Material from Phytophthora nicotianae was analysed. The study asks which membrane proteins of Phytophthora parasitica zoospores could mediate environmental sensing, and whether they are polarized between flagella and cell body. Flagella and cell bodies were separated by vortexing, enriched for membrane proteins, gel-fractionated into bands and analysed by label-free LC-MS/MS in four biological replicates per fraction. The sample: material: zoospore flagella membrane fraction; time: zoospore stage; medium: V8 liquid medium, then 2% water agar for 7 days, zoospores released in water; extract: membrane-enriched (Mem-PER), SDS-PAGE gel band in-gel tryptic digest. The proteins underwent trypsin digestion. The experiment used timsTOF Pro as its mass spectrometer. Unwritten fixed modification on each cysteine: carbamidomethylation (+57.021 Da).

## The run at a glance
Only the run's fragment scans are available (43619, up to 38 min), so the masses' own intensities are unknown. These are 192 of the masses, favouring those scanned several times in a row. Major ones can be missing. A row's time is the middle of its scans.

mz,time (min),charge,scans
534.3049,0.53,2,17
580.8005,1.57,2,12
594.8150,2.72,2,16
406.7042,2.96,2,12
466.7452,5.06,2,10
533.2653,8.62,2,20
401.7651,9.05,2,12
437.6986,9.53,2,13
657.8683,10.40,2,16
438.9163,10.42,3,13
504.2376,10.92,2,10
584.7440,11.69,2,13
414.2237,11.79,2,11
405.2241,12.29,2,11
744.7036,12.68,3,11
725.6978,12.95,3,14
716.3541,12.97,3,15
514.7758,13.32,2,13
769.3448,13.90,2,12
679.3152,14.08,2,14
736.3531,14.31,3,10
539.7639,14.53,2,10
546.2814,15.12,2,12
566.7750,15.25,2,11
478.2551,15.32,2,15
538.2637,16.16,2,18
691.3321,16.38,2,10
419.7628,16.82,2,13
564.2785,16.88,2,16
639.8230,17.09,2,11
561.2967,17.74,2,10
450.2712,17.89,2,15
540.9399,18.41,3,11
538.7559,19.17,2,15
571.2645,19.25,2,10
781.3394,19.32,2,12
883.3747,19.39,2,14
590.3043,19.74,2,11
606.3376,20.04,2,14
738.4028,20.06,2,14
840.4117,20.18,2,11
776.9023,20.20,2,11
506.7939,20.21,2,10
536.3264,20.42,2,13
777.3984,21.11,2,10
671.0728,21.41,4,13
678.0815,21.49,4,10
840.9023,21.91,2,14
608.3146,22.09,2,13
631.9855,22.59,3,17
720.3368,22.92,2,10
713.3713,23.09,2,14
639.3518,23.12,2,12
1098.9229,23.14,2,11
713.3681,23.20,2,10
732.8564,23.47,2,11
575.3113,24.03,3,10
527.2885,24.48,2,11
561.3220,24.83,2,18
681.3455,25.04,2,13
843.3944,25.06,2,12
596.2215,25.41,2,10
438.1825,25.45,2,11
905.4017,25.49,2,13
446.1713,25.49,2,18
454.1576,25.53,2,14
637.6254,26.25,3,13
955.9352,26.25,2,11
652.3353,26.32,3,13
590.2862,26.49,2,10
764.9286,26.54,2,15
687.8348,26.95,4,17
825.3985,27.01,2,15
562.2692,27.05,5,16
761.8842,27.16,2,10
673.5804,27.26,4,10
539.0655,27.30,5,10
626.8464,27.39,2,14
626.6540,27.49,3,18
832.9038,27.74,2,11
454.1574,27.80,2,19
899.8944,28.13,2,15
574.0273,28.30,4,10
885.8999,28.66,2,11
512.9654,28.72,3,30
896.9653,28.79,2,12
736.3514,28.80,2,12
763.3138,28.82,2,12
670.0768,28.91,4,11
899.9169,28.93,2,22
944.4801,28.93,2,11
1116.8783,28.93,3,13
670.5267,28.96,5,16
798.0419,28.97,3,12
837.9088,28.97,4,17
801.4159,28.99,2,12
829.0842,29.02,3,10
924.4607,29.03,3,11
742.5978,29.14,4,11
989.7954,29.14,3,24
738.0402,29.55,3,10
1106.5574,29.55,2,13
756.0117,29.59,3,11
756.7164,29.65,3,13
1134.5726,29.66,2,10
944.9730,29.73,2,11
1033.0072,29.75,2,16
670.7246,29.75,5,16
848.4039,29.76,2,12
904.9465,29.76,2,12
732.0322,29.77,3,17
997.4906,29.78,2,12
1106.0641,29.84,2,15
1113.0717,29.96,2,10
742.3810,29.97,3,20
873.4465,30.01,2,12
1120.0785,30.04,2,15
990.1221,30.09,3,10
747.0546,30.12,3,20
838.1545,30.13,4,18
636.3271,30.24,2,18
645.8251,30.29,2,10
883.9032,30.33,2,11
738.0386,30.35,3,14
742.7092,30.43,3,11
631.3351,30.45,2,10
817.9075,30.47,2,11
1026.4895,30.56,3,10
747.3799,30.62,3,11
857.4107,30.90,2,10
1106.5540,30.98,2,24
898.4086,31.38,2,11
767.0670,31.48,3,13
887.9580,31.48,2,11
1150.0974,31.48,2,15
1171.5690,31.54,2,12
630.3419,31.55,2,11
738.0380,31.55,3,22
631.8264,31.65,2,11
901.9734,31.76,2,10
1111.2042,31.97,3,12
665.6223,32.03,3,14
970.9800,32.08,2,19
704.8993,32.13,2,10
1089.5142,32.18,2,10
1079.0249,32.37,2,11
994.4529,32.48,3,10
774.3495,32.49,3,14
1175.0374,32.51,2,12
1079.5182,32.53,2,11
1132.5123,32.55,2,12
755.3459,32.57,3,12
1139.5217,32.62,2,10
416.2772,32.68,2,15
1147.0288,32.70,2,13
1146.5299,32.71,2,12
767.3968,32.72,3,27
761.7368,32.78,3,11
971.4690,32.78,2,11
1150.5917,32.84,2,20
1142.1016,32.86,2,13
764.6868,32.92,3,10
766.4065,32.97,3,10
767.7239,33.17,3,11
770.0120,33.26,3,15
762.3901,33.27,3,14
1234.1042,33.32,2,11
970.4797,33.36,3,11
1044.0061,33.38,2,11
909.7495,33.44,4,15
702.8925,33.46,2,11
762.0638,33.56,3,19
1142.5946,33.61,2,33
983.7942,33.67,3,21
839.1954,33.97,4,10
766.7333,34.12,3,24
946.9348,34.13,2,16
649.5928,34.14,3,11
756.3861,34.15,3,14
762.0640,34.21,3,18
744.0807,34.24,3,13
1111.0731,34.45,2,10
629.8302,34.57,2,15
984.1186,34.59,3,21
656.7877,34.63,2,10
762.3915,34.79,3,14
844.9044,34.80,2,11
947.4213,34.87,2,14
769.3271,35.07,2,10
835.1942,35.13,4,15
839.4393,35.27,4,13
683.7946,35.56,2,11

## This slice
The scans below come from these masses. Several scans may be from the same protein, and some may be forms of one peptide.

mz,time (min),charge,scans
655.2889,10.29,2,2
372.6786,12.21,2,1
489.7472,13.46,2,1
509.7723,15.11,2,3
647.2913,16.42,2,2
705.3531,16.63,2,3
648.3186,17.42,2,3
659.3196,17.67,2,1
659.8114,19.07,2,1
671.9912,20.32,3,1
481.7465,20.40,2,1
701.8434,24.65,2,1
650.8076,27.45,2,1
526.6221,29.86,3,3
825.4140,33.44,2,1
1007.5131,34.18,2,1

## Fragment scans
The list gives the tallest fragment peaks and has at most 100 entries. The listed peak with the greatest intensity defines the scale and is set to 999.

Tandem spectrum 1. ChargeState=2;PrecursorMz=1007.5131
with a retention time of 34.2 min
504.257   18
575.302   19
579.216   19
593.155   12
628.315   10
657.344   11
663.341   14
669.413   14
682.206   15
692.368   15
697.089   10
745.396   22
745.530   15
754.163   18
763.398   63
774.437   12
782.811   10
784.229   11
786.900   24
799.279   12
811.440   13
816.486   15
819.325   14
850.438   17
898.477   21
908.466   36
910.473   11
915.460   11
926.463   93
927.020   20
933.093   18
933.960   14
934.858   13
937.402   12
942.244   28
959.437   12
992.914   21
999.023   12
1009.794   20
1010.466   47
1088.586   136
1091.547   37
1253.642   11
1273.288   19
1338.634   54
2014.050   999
Assignments: 745.396 b8-H2O | 763.398 b8 | 811.440 y15++ | 908.466 b9-H2O | 926.463 b9 | 999.023 parent-NH3++ | 1088.586 y10 | 1338.634 b13
Leading candidate: YAGTLSGLYPVTDPVAAYR
Est. probability: 60%
Competing matches: none of these (40%)

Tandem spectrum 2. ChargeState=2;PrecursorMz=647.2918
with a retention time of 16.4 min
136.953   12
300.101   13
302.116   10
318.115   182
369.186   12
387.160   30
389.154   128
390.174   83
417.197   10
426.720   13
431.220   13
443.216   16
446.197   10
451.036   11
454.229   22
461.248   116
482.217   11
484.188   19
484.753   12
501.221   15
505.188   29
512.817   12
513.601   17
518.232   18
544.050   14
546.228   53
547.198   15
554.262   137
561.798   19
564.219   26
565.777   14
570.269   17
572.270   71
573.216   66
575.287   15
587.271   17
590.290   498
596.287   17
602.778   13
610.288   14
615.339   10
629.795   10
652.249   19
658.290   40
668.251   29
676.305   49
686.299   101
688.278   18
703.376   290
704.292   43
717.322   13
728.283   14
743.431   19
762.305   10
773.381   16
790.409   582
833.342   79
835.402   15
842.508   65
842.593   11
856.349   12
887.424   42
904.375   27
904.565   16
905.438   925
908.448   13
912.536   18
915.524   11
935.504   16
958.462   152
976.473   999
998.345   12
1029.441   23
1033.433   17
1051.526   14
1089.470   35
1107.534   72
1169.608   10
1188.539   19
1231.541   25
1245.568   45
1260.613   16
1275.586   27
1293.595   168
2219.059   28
Assignments: 300.101 b3-H2O | 318.115 b3 | 389.154 b4 | 461.248 y4 | 554.262 y10++ | 590.290 y5 | 703.376 y6 | 704.292 b7 | 773.381 y7-NH3 | 790.409 y7 | 833.342 b8 | 887.424 y8-H2O | 904.375 b9 | 905.438 y8 | 958.462 y9-H2O | 976.473 y9
Leading candidate: DAMADSLEAQSR
Est. probability: 99%

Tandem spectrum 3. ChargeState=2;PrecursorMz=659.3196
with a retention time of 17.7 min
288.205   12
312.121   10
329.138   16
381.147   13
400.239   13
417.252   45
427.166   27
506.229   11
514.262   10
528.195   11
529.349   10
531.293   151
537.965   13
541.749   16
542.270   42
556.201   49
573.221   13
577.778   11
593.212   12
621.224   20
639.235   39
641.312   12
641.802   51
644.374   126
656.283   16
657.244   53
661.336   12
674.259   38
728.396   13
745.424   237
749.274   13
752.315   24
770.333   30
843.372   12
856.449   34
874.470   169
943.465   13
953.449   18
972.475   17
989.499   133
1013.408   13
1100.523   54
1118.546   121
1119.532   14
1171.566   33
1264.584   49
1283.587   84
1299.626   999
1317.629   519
Assignments: 288.205 y2 | 312.121 b3-NH3 | 417.252 y3 | 514.262 y4-NH3 | 531.293 y4 | 556.201 b5-NH3 | 573.221 b5 | 644.374 y5 | 657.244 b6-NH3 | 674.259 b6 | 728.396 y6-NH3 | 745.424 y6 | 770.333 b7-NH3 | 856.449 y7-H2O | 874.470 y7 | 972.475 y8-NH3 | 989.499 y8 | 1013.408 b9-NH3 | 1100.523 y9-H2O | 1118.546 y9 | 1171.566 y10-H2O
Leading candidate: QAEDETLNELR
Est. probability: 99%

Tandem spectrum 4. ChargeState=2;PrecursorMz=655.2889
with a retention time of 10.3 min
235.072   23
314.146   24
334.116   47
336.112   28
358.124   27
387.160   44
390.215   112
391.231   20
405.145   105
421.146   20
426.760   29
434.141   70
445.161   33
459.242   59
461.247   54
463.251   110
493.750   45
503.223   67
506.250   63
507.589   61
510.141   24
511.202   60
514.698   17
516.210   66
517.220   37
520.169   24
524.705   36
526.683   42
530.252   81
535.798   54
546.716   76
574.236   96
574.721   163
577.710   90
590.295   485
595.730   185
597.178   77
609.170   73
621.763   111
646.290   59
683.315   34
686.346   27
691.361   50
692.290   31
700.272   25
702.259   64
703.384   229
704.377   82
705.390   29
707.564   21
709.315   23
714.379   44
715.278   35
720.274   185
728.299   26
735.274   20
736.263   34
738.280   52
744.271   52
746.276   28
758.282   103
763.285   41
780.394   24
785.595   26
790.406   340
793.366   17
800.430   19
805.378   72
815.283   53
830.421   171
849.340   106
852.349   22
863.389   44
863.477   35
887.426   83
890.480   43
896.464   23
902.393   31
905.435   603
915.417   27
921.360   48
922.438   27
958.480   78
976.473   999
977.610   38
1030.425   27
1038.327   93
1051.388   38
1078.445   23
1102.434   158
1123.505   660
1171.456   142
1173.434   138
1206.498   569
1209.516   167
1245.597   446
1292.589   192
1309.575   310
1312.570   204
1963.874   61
Relative to scan 2, this peptide measures about 15.99 Da heavier. Recurring here: that scan's y4, y5, y6, y7, y8 and y9. Moved by the same mass: scan 2's b4 to 405.145, b7 to 720.274, b8 to 849.340.
Assignments: 390.215 y3 | 405.145 b4 | 461.247 y4 | 520.169 b5 | 590.295 y5 | 646.290 parent-H2O++ | 686.346 y6-NH3 | 692.290 a7 | 703.384 y6 | 720.274 b7 | 790.406 y7 | 849.340 b8 | 887.426 y8-H2O | 905.435 y8 | 976.473 y9 | 1030.425 b10-H2O | 1123.505 y10 | 1309.575 parent
Leading candidate: DAM(ox)ADSLEAQSR
Est. probability: 99%

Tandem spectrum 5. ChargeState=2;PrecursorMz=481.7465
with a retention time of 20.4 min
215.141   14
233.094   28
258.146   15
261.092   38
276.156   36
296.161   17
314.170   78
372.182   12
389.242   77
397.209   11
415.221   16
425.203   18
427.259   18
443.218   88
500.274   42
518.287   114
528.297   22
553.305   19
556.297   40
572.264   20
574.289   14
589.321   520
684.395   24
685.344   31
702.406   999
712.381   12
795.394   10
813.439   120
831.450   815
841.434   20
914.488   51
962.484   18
Assignments: 233.094 a2 | 258.146 y2-H2O | 261.092 b2 | 276.156 y2 | 296.161 internal EIA-H2O | 314.170 internal EIA | 389.242 y3 | 427.259 internal IAEL | 443.218 internal EIAE | 500.274 y4-H2O | 518.287 y4 | 589.321 y5 | 684.395 y6-H2O | 702.406 y6 | 813.439 y7-H2O | 831.450 y7
Leading candidate: MEIAELEK
Est. probability: 99%

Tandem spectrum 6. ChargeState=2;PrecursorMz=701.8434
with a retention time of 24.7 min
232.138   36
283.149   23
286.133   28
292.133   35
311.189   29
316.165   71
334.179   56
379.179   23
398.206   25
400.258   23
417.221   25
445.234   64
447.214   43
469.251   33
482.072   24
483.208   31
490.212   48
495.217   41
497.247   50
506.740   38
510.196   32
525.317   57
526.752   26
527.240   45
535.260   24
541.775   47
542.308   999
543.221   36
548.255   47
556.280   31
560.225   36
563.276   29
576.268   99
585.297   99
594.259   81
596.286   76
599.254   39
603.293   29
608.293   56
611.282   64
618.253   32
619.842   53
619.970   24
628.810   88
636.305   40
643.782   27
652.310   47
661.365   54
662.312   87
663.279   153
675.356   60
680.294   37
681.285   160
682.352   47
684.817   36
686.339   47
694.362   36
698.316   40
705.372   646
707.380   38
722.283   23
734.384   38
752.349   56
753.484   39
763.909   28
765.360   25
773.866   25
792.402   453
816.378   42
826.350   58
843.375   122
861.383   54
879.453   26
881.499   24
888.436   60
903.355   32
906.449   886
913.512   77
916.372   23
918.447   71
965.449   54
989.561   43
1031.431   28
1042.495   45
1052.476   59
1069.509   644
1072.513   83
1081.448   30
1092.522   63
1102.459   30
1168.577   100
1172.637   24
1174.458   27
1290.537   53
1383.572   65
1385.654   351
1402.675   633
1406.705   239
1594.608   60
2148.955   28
Assignments: 232.138 y2 | 316.165 b3-H2O | 334.179 b3 | 469.251 a4 | 497.247 b4 | 526.752 y9-NH3++ | 535.260 y9++ | 542.308 y5 | 594.259 b5-NH3 | 611.282 b5 | 680.294 b6-H2O | 681.285 b6-NH3 | 698.316 b6 | 705.372 y6 | 792.402 y7 | 843.375 b7-H2O | 861.383 b7 | 888.436 y8-H2O | 906.449 y8 | 1052.476 y9-NH3 | 1069.509 y9 | 1168.577 y10 | 1402.675 parent
Leading candidate: FSVYNSYPNVGR
Est. probability: 99%

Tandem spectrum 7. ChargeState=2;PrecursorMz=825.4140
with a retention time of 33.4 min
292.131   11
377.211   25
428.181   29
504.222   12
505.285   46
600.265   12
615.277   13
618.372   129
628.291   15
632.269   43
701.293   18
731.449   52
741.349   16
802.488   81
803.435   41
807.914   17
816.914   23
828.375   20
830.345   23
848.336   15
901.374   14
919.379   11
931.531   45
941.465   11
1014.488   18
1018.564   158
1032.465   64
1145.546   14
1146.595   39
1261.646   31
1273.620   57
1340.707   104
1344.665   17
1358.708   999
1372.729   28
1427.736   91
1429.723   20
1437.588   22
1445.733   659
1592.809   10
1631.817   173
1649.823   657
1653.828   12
Assignments: 292.131 b3 | 428.181 internal SPDQ | 505.285 y4 | 618.372 y5 | 632.269 b6 | 701.293 b7-H2O | 731.449 y6 | 802.488 y7 | 816.914 parent-NH3++ | 830.345 b8-H2O | 848.336 b8 | 901.374 b9-H2O | 919.379 b9 | 931.531 y8 | 1018.564 y9 | 1032.465 b10 | 1145.546 b11 | 1261.646 y11 | 1273.620 b12 | 1340.707 y12-H2O | 1358.708 y12 | 1427.736 y13-H2O | 1445.733 y13 | 1592.809 y14 | 1649.823 parent
Leading candidate: GFSPDQSEAILQVMK
Est. probability: 99%

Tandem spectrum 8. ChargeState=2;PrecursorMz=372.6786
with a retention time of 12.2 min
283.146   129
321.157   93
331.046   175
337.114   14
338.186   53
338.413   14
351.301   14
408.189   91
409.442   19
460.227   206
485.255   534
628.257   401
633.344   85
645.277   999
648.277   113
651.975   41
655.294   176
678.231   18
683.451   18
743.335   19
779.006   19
Assignments: nothing assigned
Leading candidate: unassigned

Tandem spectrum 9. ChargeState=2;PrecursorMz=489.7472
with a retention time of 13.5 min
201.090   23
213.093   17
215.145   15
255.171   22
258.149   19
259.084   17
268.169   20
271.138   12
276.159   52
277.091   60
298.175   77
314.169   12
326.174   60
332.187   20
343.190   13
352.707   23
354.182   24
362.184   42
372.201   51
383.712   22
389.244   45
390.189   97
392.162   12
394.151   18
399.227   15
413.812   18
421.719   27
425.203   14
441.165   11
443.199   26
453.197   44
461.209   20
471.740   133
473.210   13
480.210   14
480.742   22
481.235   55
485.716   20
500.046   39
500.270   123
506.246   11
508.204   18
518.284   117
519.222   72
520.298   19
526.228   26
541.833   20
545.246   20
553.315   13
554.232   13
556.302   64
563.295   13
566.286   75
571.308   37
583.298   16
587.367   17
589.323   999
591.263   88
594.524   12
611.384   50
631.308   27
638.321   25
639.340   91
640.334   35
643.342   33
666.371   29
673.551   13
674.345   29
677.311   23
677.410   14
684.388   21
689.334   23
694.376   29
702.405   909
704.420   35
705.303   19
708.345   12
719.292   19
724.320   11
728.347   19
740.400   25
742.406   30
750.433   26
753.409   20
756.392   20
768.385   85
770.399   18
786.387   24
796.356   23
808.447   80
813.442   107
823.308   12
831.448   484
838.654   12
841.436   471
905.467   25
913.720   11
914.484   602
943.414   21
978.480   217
Compared with scan 5, the neutral mass is about 16.00 Da heavier. Shared peaks include that scan's y2, y3, y4, y5, y6 and y7. Moved by the same mass: scan 5's b2 to 277.091.
Assignments: 201.090 internal AE | 258.149 y2-H2O | 276.159 y2 | 277.091 b2 | 326.174 b3-CH4SO | 343.190 y6-NH3++ | 389.244 y3 | 443.199 b4-H2O | 461.209 b4 | 480.742 parent-H2O++ | 481.235 parent-NH3++ | 500.270 y4-H2O | 518.284 y4 | 571.308 y5-H2O | 589.323 y5 | 639.340 b6-CH4SO | 684.388 y6-H2O | 702.405 y6 | 768.385 b7-CH4SO | 813.442 y7-H2O | 831.448 y7 | 978.480 parent
Leading candidate: M(ox)EIAELEK
Est. probability: 99%

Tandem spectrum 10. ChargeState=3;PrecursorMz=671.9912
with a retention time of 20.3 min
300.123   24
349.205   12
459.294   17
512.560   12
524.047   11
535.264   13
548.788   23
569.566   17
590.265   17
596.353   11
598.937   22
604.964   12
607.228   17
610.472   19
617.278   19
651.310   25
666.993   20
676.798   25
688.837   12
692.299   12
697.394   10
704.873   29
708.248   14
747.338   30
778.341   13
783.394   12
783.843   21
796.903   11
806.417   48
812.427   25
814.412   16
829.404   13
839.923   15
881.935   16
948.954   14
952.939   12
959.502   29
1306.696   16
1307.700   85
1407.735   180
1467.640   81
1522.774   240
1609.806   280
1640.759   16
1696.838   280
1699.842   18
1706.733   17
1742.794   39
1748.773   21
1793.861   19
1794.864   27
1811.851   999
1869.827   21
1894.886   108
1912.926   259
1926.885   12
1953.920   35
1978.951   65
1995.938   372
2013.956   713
Assignments: 300.123 b3-H2O | 349.205 y6++ | 459.294 y4 | 548.788 y9++ | 596.353 y5 | 607.228 b6 | 697.394 y6 | 778.341 b14++ | 796.903 y14-NH3++ | 812.427 y7 | 839.923 y15-H2O++ | 959.502 y8 | 1306.696 y11 | 1407.735 y12 | 1522.774 y13 | 1609.806 y14 | 1696.838 y15 | 1793.861 y16-H2O | 1794.864 y16-NH3 | 1811.851 y16 | 1894.886 y17-H2O | 1912.926 y17 | 2013.956 parent
Leading candidate: TTDSSDTPLHFDTHNVVK
Est. probability: 99%

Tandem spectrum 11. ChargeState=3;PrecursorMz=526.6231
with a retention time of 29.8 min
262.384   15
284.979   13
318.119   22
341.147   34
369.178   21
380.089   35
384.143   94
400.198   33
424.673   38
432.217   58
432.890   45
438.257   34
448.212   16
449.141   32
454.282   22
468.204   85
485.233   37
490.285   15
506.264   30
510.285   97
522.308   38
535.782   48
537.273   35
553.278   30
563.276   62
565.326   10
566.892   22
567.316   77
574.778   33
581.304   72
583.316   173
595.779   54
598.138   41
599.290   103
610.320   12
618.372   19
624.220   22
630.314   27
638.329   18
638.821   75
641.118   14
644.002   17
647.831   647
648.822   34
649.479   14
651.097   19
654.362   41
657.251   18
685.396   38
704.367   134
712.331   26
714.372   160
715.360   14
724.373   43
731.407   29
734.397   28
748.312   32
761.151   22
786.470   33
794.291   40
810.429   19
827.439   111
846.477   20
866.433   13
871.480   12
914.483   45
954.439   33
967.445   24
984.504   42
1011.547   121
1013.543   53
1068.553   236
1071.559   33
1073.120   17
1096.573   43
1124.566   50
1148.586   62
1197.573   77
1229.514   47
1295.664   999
Assignments: nothing assigned
Leading candidate: unknown

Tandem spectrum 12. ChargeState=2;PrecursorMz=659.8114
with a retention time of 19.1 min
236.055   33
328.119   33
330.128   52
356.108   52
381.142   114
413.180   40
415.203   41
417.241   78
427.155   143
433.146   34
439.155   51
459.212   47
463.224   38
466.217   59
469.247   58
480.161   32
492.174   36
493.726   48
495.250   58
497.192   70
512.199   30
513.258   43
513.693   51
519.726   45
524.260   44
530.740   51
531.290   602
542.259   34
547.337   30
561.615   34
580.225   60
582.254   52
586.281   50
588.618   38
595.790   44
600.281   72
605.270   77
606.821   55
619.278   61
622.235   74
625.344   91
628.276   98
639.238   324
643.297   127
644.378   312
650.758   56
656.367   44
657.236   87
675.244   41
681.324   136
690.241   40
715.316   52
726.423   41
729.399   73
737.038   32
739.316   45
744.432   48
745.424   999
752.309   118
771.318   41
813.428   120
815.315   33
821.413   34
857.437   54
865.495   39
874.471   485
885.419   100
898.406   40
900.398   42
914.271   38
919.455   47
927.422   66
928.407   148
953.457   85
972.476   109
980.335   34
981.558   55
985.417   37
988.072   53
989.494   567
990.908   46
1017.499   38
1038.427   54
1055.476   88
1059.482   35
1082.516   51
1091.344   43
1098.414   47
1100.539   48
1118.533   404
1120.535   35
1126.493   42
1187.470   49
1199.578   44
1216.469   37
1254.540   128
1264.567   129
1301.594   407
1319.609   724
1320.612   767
Compared with scan 3, this peptide measures about 0.98 Da heavier. Shared peaks include scan 3's y3, y4, y5, y6, y7, y8 and y9. Shifted by that mass: that scan's b6 to 675.244.
Assignments: 330.128 b3 | 417.241 y3 | 459.212 internal DETL | 495.250 y8++ | 531.290 y4 | 586.281 y10-H2O++ | 644.378 y5 | 657.236 b6-H2O | 675.244 b6 | 745.424 y6 | 771.318 b7-NH3 | 857.437 y7-NH3 | 874.471 y7 | 972.476 y8-NH3 | 989.494 y8 | 1100.539 y9-H2O | 1118.533 y9 | 1126.493 b10-H2O
Leading candidate: Q(deam)AEDETLNELR
Est. probability: 98%

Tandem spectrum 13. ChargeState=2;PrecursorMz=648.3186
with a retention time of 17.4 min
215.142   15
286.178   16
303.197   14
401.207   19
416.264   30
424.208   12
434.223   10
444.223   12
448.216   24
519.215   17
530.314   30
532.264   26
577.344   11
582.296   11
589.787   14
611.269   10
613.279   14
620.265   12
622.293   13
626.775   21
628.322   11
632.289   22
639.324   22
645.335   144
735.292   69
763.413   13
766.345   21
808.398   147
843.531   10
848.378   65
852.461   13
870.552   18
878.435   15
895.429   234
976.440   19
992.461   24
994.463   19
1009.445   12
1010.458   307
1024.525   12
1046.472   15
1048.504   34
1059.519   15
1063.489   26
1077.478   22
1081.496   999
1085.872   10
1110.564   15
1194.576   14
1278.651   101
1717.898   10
Assignments: 215.142 b2 | 286.178 b3 | 401.207 b4 | 416.264 y3 | 448.216 y7++ | 530.314 y4 | 645.335 y5 | 808.398 y6 | 895.429 y7 | 976.440 b9-NH3 | 992.461 y8-H2O | 1010.458 y8 | 1063.489 y9-H2O | 1081.496 y9 | 1194.576 y10
Leading candidate: TIADSYDNLQR
Est. probability: 99%

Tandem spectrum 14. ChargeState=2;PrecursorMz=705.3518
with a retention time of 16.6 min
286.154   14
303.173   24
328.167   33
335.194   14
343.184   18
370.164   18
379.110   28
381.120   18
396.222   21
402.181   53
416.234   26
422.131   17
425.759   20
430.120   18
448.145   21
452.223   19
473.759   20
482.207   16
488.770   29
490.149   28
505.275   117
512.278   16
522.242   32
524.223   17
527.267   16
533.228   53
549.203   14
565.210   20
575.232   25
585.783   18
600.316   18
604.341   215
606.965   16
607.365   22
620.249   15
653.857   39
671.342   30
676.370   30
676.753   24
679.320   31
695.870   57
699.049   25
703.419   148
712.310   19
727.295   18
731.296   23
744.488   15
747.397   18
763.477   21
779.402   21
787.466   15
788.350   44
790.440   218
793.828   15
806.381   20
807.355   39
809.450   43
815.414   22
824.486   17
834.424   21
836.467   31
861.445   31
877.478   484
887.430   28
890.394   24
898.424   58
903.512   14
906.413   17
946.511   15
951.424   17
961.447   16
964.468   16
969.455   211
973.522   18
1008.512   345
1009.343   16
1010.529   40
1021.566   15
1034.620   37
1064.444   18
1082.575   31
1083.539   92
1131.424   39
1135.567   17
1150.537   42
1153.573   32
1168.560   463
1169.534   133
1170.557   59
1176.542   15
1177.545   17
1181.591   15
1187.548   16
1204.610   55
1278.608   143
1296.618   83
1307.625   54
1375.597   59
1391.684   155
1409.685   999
Assignments: 286.154 y2-NH3 | 303.173 y2 | 379.110 internal CMS | 402.181 b3 | 505.275 y4 | 533.228 b4 | 604.341 y5 | 620.249 b5 | 703.419 y6 | 788.350 b7-H2O | 790.440 y7 | 877.478 y8 | 1008.512 y9 | 1150.537 y10-H2O | 1168.560 y10 | 1278.608 y11-H2O | 1296.618 y11 | 1409.685 parent
Leading candidate: LQCMSSVVTTQR
Est. probability: 99%

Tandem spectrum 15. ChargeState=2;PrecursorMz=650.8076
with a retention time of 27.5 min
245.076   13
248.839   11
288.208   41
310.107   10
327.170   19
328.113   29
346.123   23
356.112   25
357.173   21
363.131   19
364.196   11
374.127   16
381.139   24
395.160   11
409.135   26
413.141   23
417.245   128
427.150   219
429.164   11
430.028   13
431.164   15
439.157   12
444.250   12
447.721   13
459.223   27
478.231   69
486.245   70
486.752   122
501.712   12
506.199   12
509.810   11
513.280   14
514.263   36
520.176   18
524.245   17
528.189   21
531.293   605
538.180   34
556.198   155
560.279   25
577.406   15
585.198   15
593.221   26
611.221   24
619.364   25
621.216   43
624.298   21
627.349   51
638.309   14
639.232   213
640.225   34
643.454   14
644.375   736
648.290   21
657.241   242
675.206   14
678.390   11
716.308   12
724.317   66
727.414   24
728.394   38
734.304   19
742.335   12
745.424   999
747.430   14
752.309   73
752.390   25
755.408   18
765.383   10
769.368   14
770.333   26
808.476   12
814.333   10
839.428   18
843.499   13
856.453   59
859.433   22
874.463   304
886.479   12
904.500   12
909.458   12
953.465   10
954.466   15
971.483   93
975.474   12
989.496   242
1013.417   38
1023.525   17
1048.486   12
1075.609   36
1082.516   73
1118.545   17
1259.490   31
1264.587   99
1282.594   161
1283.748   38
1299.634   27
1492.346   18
Compared with scan 3, the neutral mass is about 17.02 Da lighter. Recurring here: scan 3's y2, y3, y4, y5, y6, y7, y8 and y9. Moved by the same mass: scan 3's b5 to 556.198, b6 to 657.241.
Assignments: 288.208 y2 | 409.135 b4-H2O | 417.245 y3 | 427.150 b4 | 486.245 y8-H2O++ | 513.280 y4-H2O | 514.263 y4-NH3 | 531.293 y4 | 538.180 b5-H2O | 556.198 b5 | 627.349 y5-NH3 | 639.232 b6-H2O | 640.225 b6-NH3 | 644.375 y5 | 657.241 b6 | 727.414 y6-H2O | 728.394 y6-NH3 | 742.335 a7 | 745.424 y6 | 752.309 b7-H2O | 770.333 b7 | 856.453 y7-H2O | 874.463 y7 | 971.483 y8-H2O | 989.496 y8 | 1013.417 b9 | 1118.545 y9
Leading candidate: (pyro)-QAEDETLNELR
Est. probability: 99%

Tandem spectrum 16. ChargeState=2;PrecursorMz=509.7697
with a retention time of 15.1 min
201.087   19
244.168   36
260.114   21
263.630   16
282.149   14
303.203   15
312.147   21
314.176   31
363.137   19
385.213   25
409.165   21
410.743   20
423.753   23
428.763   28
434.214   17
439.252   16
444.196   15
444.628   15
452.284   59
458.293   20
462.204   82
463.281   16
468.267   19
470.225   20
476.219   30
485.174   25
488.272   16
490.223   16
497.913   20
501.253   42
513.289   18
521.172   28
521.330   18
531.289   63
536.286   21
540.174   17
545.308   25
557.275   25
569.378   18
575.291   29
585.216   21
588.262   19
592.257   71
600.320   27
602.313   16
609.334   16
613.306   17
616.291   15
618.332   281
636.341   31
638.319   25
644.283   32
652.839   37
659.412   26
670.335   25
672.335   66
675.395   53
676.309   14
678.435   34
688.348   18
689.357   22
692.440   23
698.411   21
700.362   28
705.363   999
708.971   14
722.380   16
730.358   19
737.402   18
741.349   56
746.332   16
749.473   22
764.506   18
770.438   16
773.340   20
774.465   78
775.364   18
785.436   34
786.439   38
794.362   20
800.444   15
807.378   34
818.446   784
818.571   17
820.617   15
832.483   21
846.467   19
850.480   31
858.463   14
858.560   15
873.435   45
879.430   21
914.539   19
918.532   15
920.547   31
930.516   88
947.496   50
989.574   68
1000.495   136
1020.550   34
Assignments: 201.087 b2 | 244.168 y2 | 314.176 b3 | 363.137 internal SSGM | 470.225 b5-H2O | 501.253 parent-NH3++ | 531.289 y5 | 600.320 y6-H2O | 618.332 y6 | 676.309 b7 | 688.348 y7-NH3 | 705.363 y7 | 775.364 b8 | 800.444 y8-H2O | 818.446 y8 | 947.496 y9
Leading candidate: AELSSGMVPK
Est. probability: 99%

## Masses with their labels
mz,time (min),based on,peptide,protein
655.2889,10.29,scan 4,DAM(ox)ADSLEAQSR,DUF1640 domain-containing protein (W2LGS9)
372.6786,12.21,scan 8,no label,-
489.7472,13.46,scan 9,M(ox)EIAELEK,DUF1640 domain-containing protein (W2LGS9)
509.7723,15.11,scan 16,AELSSGMVPK,Glutathione S-transferase 1 (A0A0W8CR83)
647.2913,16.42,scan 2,DAMADSLEAQSR,DUF1640 domain-containing protein (W2LGS9)
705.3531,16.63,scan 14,LQCMSSVVTTQR,Uncharacterized protein (W2J4N1)
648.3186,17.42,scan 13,TIADSYDNLQR,Glutathione S-transferase 1 (A0A0W8CR83)
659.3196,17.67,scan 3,QAEDETLNELR,DUF1640 domain-containing protein (W2LGS9)
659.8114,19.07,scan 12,Q(deam)AEDETLNELR,DUF1640 domain-containing protein (W2LGS9)
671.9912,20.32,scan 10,TTDSSDTPLHFDTHNVVK,DUF1640 domain-containing protein (W2LGS9)
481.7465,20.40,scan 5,MEIAELEK,DUF1640 domain-containing protein (W2LGS9)
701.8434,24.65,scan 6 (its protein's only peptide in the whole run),FSVYNSYPNVGR,Steroid-binding protein 3 (W2FUV4) (rests on one peptide)
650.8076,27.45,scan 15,(pyro)-QAEDETLNELR,DUF1640 domain-containing protein (W2LGS9)
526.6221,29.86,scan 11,no label,-
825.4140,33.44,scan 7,GFSPDQSEAILQVMK,DUF1640 domain-containing protein (W2LGS9)
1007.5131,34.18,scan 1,YAGTLSGLYPVTDPVAAYR (uncertain),"Glutathione S-transferase 1 (A0A0W8CR83), if the peptide is right"

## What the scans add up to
- Scans 2, 3, 4, 5, 7, 9, 10, 12 and 15: 5 peptides of DUF1640 domain-containing protein (L914_06018, W2LGS9). These scans cover residues 69-86, 92-118, 203-210 and 217-227 of its 260 residues.
- Scans 13 and 16: 2 peptides of Glutathione S-transferase 1 (AM587_10004334, A0A0W8CR83). These scans cover residues 360-369 and 415-425 of its 445 residues. Scan 1 may belong here too.